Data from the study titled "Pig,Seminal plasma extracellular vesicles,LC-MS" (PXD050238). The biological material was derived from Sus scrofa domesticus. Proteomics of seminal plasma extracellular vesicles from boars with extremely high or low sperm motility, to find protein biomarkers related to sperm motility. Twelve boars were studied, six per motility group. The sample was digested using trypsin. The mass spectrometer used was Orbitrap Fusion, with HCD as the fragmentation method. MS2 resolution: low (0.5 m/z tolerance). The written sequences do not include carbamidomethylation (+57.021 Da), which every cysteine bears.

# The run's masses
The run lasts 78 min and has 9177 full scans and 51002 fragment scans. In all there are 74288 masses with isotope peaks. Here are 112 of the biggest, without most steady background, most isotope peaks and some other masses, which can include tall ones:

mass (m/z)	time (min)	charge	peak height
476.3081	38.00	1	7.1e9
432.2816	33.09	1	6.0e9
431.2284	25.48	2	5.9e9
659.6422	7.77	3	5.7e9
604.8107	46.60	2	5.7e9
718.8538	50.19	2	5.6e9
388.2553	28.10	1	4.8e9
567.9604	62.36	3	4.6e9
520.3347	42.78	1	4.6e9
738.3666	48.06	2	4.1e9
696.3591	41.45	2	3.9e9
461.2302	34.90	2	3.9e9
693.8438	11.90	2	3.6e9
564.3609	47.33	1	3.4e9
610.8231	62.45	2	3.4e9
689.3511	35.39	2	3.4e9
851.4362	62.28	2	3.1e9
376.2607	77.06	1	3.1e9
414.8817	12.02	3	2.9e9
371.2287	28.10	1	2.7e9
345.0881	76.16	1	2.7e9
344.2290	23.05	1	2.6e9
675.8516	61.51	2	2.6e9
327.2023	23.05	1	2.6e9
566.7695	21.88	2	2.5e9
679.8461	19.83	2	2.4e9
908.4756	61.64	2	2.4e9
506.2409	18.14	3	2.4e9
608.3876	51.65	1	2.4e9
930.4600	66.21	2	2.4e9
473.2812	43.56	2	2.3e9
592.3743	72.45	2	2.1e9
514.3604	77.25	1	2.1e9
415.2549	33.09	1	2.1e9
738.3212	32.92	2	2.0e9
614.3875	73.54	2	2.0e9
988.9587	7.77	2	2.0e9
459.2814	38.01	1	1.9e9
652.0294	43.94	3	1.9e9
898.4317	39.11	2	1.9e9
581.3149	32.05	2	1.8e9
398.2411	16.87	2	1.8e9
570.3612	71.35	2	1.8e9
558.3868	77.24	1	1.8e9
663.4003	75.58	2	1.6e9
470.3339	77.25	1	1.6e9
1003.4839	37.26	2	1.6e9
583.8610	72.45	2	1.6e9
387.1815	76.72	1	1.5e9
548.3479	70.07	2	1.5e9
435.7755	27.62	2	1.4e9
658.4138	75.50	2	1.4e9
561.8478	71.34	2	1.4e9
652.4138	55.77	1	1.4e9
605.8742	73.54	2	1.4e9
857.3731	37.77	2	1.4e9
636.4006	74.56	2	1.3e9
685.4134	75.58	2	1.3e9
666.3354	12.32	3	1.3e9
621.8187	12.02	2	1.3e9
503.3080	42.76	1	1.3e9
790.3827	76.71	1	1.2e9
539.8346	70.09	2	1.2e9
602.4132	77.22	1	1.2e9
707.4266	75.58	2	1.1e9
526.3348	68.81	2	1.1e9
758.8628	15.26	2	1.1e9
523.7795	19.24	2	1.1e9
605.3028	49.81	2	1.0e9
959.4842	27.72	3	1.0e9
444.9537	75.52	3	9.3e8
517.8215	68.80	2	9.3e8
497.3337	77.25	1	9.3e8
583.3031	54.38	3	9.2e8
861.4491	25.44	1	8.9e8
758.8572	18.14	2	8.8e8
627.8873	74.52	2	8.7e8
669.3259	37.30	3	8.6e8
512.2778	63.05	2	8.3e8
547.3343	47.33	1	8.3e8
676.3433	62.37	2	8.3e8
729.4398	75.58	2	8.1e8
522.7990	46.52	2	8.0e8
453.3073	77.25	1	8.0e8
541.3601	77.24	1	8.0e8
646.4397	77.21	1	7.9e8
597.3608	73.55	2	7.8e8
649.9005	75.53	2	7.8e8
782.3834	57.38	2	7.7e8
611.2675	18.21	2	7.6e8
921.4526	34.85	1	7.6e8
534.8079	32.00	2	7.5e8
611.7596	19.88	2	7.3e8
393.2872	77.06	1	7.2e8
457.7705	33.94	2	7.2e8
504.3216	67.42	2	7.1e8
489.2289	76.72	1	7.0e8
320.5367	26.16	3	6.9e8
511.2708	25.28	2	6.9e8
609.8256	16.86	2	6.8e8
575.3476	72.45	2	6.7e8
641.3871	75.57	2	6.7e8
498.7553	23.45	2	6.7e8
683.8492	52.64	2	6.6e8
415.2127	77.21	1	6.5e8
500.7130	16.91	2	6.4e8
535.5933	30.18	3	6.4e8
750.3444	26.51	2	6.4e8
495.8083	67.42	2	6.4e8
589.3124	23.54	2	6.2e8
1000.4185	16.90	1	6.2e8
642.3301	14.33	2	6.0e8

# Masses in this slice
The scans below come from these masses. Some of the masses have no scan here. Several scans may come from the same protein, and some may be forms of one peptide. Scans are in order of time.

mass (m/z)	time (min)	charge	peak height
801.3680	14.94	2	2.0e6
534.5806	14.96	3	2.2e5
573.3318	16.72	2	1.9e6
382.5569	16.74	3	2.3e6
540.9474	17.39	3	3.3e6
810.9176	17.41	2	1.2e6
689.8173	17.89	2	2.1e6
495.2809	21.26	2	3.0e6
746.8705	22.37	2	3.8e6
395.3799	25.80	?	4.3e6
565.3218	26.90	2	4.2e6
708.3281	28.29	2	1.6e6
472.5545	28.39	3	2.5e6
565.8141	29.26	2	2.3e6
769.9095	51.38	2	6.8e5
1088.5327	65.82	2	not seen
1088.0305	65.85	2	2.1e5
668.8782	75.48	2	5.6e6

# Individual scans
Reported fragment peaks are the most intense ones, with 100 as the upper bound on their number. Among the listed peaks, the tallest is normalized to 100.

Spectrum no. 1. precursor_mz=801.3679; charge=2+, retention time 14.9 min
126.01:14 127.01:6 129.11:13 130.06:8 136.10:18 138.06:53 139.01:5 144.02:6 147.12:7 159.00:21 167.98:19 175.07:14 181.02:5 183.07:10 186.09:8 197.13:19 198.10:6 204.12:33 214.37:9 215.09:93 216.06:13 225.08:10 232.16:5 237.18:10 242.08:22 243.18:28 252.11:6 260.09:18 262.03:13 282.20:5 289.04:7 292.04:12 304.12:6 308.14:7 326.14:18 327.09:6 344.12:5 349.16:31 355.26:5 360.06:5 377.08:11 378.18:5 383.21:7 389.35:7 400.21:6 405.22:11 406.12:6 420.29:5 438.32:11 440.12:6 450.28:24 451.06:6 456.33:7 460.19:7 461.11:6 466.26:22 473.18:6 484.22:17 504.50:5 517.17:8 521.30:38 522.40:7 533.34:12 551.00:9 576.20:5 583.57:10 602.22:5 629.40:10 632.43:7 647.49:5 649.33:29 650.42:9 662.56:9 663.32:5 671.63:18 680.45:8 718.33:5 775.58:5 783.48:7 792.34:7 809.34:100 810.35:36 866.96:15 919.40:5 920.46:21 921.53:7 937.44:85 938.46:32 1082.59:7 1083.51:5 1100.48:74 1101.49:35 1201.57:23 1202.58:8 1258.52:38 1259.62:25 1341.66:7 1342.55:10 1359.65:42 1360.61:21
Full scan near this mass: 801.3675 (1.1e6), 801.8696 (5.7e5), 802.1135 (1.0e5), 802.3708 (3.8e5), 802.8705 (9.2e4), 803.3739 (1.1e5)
Peptide candidates: {"EITGTYQCQATSSR": 0.99}
Peak identities: y7 (809.34), a2 (215.09), y8 (937.44), y9 (1100.48), y12 (1359.65), y11 (1258.52), y5 (521.30), y7 13C (810.35), y9 13C (1101.49), y8 13C (938.46), y3 (349.16), y6 (649.33), b2 (243.18), y11 13C (1259.62), y4 (450.28), y10 (1201.57), y12 13C (1360.61), y8-NH3 (920.46), b3-H2O (326.14), imm(Y) (136.10), b5-H2O (484.22), y1 (175.07), y2 (262.03), y7^2 (405.22), y12-NH3 (1342.55), b2-H2O (225.08), y9^2 (551.00), y6 13C (650.42), y10 13C (1202.58), y12^2 (680.45), y12-H2O (1341.66), b4-H2O (383.21), y8-NH3 13C (921.53), y9-H2O (1082.59), y5 13C (522.40), b3 (344.12), y8-H2O (919.40)

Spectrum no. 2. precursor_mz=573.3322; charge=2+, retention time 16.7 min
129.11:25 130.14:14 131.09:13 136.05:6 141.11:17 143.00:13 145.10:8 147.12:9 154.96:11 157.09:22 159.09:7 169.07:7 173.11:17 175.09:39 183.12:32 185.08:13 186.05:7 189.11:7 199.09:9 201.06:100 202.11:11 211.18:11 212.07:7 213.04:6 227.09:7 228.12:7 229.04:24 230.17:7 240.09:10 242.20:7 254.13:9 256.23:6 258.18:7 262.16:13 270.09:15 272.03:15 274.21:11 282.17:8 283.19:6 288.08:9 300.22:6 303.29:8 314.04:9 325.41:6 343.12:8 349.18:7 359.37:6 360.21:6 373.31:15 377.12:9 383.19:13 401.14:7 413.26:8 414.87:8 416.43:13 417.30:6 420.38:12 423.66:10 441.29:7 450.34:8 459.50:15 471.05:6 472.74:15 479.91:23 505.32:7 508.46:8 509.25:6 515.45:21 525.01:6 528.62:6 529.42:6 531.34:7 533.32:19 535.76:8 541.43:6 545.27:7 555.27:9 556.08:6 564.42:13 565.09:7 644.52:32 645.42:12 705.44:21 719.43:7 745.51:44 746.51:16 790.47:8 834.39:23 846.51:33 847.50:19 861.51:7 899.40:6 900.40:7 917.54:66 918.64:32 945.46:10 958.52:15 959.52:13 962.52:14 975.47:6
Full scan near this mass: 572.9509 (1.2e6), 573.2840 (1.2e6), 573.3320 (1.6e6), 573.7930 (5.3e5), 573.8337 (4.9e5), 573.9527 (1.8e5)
Peptide candidates: {"EVATTEVLKR": 0.99}
Peak identities: a2 (201.06), y8 (917.54), y6 (745.51), y1 (175.09), y7 (846.51), y8 13C (918.64), y5 (644.52), b2 (229.04), y1-H2O (157.09), y4 (515.45), y7 13C (847.50), y6 13C (746.51), y6^2 or a4 (373.31), y8^2 (459.50), b4-H2O (383.19), precursor-H2O^2 (564.42), y3 (416.43), y5 13C (645.42), b2-H2O (211.18), y2 (303.29), b3-H2O (282.17), b4 (401.14), b3 (300.22)

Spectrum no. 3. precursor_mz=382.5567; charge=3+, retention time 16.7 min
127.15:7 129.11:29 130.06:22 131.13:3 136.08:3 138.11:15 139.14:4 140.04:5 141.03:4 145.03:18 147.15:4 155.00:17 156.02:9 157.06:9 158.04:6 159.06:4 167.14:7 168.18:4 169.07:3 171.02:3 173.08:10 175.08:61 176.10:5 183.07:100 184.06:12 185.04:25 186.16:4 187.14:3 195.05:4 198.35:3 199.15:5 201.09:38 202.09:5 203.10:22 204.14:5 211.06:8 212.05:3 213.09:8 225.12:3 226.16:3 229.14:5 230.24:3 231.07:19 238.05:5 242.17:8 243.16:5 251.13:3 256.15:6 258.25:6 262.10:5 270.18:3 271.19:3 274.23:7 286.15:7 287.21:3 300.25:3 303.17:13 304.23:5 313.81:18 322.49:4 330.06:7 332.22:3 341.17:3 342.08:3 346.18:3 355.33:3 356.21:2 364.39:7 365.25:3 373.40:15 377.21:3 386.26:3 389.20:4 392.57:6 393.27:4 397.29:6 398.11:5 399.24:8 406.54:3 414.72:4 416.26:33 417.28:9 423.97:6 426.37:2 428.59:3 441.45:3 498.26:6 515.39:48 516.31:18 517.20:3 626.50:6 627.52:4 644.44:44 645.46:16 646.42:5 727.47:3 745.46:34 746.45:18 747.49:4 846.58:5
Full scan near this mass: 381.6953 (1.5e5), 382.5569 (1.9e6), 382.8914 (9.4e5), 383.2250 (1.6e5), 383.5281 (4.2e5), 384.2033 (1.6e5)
The same neutral mass as scan 2, in a different charge state and at about the same time. Shared peaks include scan 2's b2, y1, y2, y3, y4, y5, y6 and y7.
Peptide candidates: {"EVATTEVLKR": 0.98}
Peak identities: y1 (175.08), y4 (515.39), y5 (644.44), a2 (201.09), y6 (745.46), y3 (416.26), y5-H2O^2 (313.81), y4 13C (516.31), y6 13C (746.45), y5 13C (645.46), y6^2 (373.40), y2 (303.17), y1-H2O (157.06), y3 13C (417.28), b2 (229.14), y7 (846.58)

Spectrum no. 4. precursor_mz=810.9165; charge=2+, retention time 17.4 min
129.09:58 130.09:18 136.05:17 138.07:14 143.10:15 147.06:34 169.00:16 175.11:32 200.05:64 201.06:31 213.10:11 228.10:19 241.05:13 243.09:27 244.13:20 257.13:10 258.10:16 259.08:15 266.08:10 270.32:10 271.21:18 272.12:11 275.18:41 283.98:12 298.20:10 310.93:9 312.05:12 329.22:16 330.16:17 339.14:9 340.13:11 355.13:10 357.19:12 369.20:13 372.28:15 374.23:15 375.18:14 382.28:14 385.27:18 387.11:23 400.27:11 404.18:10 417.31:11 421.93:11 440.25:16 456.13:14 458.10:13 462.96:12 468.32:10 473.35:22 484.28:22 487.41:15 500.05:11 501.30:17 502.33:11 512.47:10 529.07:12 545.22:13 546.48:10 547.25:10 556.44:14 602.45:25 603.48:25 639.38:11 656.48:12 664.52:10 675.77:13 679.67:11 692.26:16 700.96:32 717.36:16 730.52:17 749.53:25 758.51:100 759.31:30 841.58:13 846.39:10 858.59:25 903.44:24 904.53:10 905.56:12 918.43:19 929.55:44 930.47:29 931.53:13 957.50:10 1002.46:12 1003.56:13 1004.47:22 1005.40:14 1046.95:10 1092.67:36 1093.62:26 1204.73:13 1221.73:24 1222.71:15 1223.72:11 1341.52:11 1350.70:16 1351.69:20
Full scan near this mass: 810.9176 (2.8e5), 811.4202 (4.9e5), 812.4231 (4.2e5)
Peptide candidates: {"AAGAEEYAQQEVVKK": 0.99}
Peak identities: b3 (200.05), y1-H2O (129.09), y8 (929.55), y2 (275.18), y9 (1092.67), y1 (147.06), y8 13C (930.47), a4 (243.09), y9 13C (1093.62), y5 (602.45), y7 (858.59), y10 (1221.73), y4 (473.35), b4 (271.21), y6 (730.52), imm(Y) (136.05), a6 (501.30), b7 (692.26), y11 (1350.70), a5 (372.28), y10 13C (1222.71), b2 (143.10), y3 (374.23), b5-H2O (382.28), b6 (529.07), b10-NH3 (1002.46), b5 (400.27), y2-H2O (257.13)

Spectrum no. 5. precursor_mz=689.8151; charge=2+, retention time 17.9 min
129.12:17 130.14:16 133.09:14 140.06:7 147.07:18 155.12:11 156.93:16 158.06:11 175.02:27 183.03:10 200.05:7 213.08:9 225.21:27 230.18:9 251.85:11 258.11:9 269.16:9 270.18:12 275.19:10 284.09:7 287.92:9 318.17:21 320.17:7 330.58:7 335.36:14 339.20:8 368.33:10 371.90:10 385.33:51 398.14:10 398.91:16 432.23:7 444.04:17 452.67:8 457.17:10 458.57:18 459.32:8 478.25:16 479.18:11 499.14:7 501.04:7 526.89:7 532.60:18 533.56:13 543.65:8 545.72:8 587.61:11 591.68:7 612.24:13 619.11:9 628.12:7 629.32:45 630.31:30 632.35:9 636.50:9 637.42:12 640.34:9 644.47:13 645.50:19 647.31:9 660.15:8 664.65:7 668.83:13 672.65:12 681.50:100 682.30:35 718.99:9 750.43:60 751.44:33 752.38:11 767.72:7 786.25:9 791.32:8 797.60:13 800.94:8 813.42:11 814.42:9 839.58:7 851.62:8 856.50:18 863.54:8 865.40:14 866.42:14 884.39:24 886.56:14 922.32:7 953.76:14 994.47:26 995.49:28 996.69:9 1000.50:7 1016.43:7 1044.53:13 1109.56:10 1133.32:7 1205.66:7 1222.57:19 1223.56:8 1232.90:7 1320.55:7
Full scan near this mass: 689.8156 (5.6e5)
Peptide candidates: {"RLDEDLAACCR": 0.99}
Peak identities: y6 (750.43), b3 (385.33), b5 (629.32), y6 13C (751.44), y1 (175.02), y8 (994.47), b8 (884.39), y2-NH3 (318.17), y10 (1222.57), a8 (856.50), a1 (129.12), y7 (865.40), b9 (1044.53), y5 (637.42), b2 (270.18), b7 (813.42), y9 (1109.56), b3-NH3 (368.33), y10 13C (1223.56), y10-NH3 (1205.66), a9 (1016.43)

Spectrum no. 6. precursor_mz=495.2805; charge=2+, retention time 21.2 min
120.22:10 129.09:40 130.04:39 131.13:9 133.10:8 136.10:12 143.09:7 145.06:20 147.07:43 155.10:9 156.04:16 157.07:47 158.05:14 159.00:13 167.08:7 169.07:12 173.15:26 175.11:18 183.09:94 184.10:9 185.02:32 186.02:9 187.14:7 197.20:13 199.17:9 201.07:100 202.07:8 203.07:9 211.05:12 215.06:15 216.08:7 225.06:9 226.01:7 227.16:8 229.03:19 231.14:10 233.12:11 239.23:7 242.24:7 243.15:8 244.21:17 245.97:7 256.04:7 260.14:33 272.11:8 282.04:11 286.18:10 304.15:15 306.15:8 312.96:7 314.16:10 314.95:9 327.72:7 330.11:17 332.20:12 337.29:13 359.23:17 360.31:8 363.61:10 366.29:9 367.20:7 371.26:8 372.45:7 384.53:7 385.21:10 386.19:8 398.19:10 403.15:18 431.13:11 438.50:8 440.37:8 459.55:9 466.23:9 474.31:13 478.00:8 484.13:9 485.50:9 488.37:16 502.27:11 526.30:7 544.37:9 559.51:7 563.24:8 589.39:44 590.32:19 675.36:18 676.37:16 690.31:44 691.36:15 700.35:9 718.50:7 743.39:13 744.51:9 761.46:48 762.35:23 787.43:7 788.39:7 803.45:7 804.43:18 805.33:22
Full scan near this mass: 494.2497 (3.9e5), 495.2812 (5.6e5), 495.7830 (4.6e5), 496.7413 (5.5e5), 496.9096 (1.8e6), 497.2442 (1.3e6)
Compared with scan 3, the neutral mass is about 156.10 Da lighter. Recurring here: scan 3's b2. Moved by the same mass: scan 3's y2 to 147.07 (y1 here), y3 to 260.14 (y2 here), y4 to 359.23 (y3 here), y5 to 488.37 (y4 here), y6 to 589.39 (y5 here).
Peptide candidates: {"EVATTEVLK": 0.99}
Peak identities: a2 (201.07), y7 (761.46), y6 (690.31), y5 (589.39), y1 (147.07), y1-H2O (129.09), y2 (260.14), y7 13C (762.35), y5 13C (590.32), b2 (229.03), y3 (359.23), y4 (488.37), y6 13C (691.36), y7-H2O (743.39), b2-H2O (211.05), b3-H2O (282.04), b5 (502.27), a3 (272.11), y2-NH3 (243.15), y2-H2O (242.24)

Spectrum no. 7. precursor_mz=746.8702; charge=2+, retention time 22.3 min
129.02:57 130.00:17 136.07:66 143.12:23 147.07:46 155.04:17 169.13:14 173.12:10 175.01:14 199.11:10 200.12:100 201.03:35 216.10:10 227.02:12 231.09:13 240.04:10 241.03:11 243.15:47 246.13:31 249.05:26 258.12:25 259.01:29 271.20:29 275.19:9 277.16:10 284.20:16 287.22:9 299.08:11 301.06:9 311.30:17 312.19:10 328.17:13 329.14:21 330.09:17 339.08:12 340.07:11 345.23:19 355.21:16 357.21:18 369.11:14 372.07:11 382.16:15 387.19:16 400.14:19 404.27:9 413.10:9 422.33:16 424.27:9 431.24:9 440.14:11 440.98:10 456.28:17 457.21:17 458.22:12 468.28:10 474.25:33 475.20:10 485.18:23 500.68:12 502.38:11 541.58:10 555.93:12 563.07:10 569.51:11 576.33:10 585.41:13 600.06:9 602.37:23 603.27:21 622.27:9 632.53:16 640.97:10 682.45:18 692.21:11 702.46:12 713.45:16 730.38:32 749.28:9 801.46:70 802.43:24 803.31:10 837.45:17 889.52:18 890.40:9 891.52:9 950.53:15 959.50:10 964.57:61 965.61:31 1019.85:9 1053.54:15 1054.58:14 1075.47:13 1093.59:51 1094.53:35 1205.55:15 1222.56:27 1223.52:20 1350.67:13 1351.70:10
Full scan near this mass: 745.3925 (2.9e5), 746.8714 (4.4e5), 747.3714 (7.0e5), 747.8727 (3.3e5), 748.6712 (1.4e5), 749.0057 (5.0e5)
Relative to scan 4, this peptide measures about 128.09 Da lighter. Recurring here: scan 4's b2, b3, b4, b5, b7 and y1. Moved by the same mass: scan 4's y3 to 246.13 (y2 here), y4 to 345.23 (y3 here), y5 to 474.25 (y4 here), y6 to 602.37 (y5 here), y7 to 730.38 (y6 here).
Peptide candidates: {"AAGAEEYAQQEVVK": 0.99}
Peak identities: b3 (200.12), y7 (801.46), imm(Y) (136.07), y8 (964.57), y1-H2O (129.02), y9 (1093.59), a4 (243.15), y1 (147.07), y9 13C (1094.53), y4 (474.25), y6 (730.38), y2 (246.13), y8 13C (965.61), b4 (271.20), y10 (1222.56), y7 13C (802.43), b2 (143.12), y5 (602.37), y10 13C (1223.52), b5 (400.14), y3 (345.23), y4-H2O (456.28), y10-NH3 (1205.55), b5-H2O (382.16), y12 (1350.67), b7 (692.21), y4 13C (475.20), y12 13C (1351.70)

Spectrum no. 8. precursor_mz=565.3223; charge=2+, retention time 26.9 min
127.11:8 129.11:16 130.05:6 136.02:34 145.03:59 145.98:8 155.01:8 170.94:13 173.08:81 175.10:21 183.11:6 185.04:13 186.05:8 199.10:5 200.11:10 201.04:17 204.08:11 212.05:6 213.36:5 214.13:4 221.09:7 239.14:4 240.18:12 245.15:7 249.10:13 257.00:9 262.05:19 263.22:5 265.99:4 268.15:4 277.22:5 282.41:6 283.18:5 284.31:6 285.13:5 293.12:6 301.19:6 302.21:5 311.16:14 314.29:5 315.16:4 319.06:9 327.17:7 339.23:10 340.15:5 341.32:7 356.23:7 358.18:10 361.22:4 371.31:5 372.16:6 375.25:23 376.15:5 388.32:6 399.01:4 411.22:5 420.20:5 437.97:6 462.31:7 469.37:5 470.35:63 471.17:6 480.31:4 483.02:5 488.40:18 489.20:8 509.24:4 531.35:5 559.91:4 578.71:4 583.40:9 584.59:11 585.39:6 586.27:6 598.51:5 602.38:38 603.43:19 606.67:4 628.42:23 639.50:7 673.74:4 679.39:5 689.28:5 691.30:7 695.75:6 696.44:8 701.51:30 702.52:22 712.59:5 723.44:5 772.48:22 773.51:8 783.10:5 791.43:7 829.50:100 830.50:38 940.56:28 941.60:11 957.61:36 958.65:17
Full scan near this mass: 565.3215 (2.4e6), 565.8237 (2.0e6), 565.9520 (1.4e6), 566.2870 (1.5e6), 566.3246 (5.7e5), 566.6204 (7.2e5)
Peptide candidates: {"TAQGAVNLISR": 0.99}
Peak identities: y8 (829.50), b2 (173.08), y4-H2O or y9-H2O^2 (470.35), a2 (145.03), y8 13C (830.50), y5 (602.38), y9 (957.61), y6 (701.51), y9-NH3 (940.56), y3 (375.25), y7 (772.48), y1 (175.10), y5 13C (603.43), y2 (262.05), y4 (488.40), y9 13C (958.65), y9-NH3 13C (941.60), b4 (358.18), b2-H2O (155.01), y7 13C (773.51), y4 13C (489.20), y2-NH3 (245.15), b3 (301.19), y3 13C (376.15), b5-H2O (411.22)

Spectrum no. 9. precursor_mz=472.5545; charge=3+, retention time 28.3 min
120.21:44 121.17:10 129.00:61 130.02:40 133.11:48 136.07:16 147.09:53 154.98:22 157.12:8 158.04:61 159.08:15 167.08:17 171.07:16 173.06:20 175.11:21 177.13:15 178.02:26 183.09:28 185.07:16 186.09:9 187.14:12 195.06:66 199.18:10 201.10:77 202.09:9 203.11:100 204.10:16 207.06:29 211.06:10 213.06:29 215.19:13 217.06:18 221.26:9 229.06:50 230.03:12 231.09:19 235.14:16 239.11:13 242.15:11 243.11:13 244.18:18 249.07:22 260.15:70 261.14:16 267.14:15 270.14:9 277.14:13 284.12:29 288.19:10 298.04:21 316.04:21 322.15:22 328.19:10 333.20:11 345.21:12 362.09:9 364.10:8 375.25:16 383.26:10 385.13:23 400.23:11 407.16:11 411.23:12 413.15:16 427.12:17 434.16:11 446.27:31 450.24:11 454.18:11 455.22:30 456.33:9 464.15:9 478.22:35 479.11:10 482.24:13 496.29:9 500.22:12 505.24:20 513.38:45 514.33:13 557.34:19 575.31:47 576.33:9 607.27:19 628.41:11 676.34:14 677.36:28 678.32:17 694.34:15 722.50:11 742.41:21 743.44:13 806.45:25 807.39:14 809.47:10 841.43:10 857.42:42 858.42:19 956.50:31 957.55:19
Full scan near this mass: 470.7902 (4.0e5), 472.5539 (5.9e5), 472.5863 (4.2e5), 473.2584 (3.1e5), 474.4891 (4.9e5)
Peptide candidates: {"GHPDAESFEADLK": 0.99}
Peak identities: y2 (260.15), b2 (195.06), y1-H2O (129.00), y1 (147.09), y5 (575.31), imm(F) (120.21), b5 (478.22), y4 (446.27), y9^2 (505.24), b6 (607.27), a2 (167.08), y3 (375.25), b7 (694.34), y2-NH3 (243.11), b4 (407.16), y2-H2O (242.15), b5 13C (479.11), b8 (841.43), y7 (809.47), y5 13C (576.33)

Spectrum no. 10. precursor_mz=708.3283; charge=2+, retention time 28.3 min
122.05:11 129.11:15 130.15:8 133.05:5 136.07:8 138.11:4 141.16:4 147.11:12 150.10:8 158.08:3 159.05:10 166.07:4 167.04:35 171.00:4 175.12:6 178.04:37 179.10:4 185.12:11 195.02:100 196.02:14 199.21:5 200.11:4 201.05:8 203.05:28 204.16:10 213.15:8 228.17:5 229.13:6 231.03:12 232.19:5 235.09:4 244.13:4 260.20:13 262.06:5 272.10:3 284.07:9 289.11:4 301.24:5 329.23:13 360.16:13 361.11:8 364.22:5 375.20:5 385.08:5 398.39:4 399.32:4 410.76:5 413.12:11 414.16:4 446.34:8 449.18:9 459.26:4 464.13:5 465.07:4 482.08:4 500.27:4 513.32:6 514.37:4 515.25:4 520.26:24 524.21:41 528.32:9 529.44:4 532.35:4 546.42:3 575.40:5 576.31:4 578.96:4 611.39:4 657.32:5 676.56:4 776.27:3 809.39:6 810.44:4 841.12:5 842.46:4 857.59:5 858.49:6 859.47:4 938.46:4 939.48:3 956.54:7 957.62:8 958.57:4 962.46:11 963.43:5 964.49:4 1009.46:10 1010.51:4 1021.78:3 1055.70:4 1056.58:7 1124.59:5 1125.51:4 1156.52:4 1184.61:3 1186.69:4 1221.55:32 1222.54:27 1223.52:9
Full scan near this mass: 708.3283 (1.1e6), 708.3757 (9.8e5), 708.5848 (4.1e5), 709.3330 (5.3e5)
Same neutral mass as scan 9, in a different charge state and at about the same time. Shared peaks include that scan's b2, y1, y2, y3, y4, y5 and y7.
Peptide candidates: {"GHPDAESFEADLK": 0.99}
Peak identities: b2 (195.02), a2 (167.04), y11 (1221.55), y11 13C (1222.54), y1-H2O (129.11), y2 (260.20), y1 (147.11), y9 (1009.46), y4 (446.34), y7 (809.39), y5 (575.40), y10 (1124.59), y3 (375.20), y9 13C (1010.51), y10 13C (1125.51), y8 (938.46), b11 (1156.52)

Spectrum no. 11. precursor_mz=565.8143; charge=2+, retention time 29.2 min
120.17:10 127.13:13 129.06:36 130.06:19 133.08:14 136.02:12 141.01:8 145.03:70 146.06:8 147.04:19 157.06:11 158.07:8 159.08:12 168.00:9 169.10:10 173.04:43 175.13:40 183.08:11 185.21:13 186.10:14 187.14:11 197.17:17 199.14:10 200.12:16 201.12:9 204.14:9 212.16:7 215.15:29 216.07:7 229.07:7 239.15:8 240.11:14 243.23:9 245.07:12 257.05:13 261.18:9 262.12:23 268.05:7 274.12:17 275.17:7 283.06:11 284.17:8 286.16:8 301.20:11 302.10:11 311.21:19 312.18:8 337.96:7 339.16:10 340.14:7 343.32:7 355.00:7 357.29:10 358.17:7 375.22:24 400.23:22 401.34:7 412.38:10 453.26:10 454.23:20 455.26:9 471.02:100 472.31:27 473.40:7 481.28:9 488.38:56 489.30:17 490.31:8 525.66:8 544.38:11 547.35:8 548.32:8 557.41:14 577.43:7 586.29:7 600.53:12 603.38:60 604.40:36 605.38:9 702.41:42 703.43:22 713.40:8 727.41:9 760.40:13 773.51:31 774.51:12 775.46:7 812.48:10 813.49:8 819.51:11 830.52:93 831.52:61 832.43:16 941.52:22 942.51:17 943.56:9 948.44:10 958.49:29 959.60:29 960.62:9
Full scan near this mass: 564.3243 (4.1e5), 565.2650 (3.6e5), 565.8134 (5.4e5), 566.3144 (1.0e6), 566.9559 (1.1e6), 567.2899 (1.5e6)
Relative to scan 8, the neutral mass is about 0.98 Da heavier. The peaks in common include that scan's b2, b3, y1, y2, y3 and y4.
Peptide candidates: {"TAQGAVN[Deamidated]LISR": 0.95}
Peak identities: y8 (830.52), a2 (145.03), y8 13C (831.52), y5 (603.38), y4 (488.38), b2 (173.04), y6 (702.41), y1 (175.13), y7 (773.51), y9 (958.49), y3 (375.22), y2 (262.12), y9-NH3 (941.52), y6 13C (703.43), y4 13C (489.30), y9-NH3 13C (942.51), y7 13C (774.51), b3-H2O (283.06), b3 (301.20), y8-H2O (812.48), y5-NH3 (586.29)

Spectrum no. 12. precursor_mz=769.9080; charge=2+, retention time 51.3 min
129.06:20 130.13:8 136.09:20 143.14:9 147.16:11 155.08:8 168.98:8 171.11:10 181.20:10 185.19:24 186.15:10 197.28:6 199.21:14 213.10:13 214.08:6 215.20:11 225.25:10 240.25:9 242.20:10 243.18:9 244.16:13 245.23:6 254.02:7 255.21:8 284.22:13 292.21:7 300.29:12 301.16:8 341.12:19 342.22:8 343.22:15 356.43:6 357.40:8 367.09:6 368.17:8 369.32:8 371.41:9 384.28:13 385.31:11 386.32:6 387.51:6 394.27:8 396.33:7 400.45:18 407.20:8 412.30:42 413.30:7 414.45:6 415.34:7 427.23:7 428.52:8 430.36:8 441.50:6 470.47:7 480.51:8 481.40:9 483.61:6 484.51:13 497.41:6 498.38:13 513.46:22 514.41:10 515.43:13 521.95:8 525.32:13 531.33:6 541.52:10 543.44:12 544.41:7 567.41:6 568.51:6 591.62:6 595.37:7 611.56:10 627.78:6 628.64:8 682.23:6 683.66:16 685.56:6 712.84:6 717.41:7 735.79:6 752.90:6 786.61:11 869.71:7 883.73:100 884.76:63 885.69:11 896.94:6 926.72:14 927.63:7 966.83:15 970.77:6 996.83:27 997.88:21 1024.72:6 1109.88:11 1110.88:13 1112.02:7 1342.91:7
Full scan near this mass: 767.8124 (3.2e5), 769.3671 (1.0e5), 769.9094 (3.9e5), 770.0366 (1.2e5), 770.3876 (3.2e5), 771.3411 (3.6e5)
Peptide candidates: {"EGDGALLPTGDLGPVK": 0.99}
Peak identities: y9 (883.73), y9 13C (884.76), b5-H2O (412.30), y10 (996.83), y5 (513.46), y10 13C (997.88), b4-H2O (341.12), y4 (400.45), y3 (343.22), a6 (515.43), b3-H2O (284.22), b6-H2O (525.32), b6 (543.44), y8 (786.61), y11 (1109.88), y1 (147.16), y6-NH3 (611.56), y5 13C (514.41), y6 (628.64), b5 (430.36), b5-H2O 13C (413.30), y7 (685.56)

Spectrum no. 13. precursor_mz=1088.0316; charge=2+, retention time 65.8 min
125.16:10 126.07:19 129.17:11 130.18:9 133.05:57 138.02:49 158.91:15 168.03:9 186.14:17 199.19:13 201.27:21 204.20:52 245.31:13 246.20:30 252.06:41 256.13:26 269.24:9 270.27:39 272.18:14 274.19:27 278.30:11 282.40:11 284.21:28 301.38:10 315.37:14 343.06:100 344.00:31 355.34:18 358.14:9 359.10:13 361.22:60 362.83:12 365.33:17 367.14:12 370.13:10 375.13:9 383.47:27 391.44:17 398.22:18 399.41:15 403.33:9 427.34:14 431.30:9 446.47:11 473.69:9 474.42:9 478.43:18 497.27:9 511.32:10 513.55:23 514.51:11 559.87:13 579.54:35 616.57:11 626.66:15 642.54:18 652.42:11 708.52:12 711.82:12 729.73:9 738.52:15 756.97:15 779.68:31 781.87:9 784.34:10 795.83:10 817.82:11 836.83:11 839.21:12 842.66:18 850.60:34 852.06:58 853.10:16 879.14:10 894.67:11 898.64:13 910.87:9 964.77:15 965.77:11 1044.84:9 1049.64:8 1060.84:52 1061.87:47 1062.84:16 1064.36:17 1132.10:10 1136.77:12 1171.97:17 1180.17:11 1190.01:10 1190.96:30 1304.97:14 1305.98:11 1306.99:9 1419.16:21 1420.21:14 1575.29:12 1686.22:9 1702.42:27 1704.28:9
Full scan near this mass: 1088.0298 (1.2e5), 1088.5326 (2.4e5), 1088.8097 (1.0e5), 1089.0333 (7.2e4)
Peptide candidates: {"VTCLPWNDEPLAAETSLMK": 0.99}
Peak identities: b3 (361.22), y10 (1060.84), y5 (579.54), y8 (850.60), y7 (779.68), b2 (201.27), y4 (478.43), y3 (391.44), y12 (1304.97), y6 (708.52), y2 (278.30), a4 (446.47), y12 13C (1305.98), b4 (474.42)

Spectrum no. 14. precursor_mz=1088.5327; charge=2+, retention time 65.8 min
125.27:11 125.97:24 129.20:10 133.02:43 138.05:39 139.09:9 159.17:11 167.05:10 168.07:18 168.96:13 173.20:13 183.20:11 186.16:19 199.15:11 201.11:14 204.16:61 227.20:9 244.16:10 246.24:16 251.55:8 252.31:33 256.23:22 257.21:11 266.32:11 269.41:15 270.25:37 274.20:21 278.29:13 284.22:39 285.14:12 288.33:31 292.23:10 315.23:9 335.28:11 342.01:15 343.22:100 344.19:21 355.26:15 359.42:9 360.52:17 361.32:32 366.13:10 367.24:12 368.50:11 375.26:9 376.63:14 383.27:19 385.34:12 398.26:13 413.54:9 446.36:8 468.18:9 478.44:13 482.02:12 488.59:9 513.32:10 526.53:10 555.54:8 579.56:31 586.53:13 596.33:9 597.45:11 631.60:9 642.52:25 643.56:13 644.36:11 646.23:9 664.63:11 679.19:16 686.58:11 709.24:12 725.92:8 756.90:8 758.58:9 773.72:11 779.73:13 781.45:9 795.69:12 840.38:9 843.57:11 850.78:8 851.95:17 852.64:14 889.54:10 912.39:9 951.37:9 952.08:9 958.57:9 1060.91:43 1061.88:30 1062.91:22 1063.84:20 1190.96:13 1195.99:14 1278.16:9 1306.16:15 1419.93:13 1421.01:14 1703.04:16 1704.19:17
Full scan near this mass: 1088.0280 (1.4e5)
Peptide candidates: {"VTCLPWNDEPLAAETSLMK selected as M+1": 0.85, "VTCLPWN[Deamidated]DEPLAAETSLMK": 0.15}
Peak identities under the best match: b3-H2O (343.22), y10 (1060.91), b3 (361.32), y5 (579.56), y10 13C (1061.88), b2 (201.11), y4 (478.44), a2 (173.20), y7 (779.73), y2 (278.29), a7 (843.57), b2-H2O (183.20), imm(W) (159.17), y1-H2O (129.20), a8 (958.57), a4 (446.36), y8 (850.78)

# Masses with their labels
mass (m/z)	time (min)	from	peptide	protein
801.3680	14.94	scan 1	EITGTYQCQATSSR	ICAM1
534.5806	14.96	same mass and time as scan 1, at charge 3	EITGTYQCQATSSR	ICAM1
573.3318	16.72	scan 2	EVATTEVLKR	MTHFR
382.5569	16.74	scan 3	EVATTEVLKR	MTHFR
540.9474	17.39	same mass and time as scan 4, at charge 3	AAGAEEYAQQEVVKK	CNP
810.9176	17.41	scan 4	AAGAEEYAQQEVVKK	CNP
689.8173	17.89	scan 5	RLDEDLAACCR	CNP
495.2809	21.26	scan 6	EVATTEVLK	MTHFR
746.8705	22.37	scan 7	AAGAEEYAQQEVVK	CNP
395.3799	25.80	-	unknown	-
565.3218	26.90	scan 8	TAQGAVNLISR	MTHFR
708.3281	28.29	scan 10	GHPDAESFEADLK	MTHFR
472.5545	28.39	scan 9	GHPDAESFEADLK	MTHFR
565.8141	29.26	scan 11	TAQGAVN[Deamidated]LISR	MTHFR
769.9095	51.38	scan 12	EGDGALLPTGDLGPVK	ICAM1
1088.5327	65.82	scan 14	VTCLPWNDEPLAAETSLMK selected as M+1	MTHFR
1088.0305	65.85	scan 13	VTCLPWNDEPLAAETSLMK	MTHFR
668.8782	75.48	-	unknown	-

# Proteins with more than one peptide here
- Scans 1 and 12: 2 peptides of Intercellular adhesion molecule 1 (ICAM1, A0A4X1V553). These scans cover residues 446-461 and 463-476 of its 545 residues.
- Scans 2, 3, 6, 8, 9, 10, 11, 13 and 14: 5 peptides of Methylenetetrahydrofolate reductase (MTHFR, A0A8D1YQU9). These scans cover residues 109-119, 240-252, 366-375 and 490-508 of its 700 residues.
- Scans 4, 5 and 7: 3 peptides of 2',3'-cyclic-nucleotide 3'-phosphodiesterase (CNP, A0A4X1U7M1). These scans cover residues 103-113 and 262-276 of its 421 residues.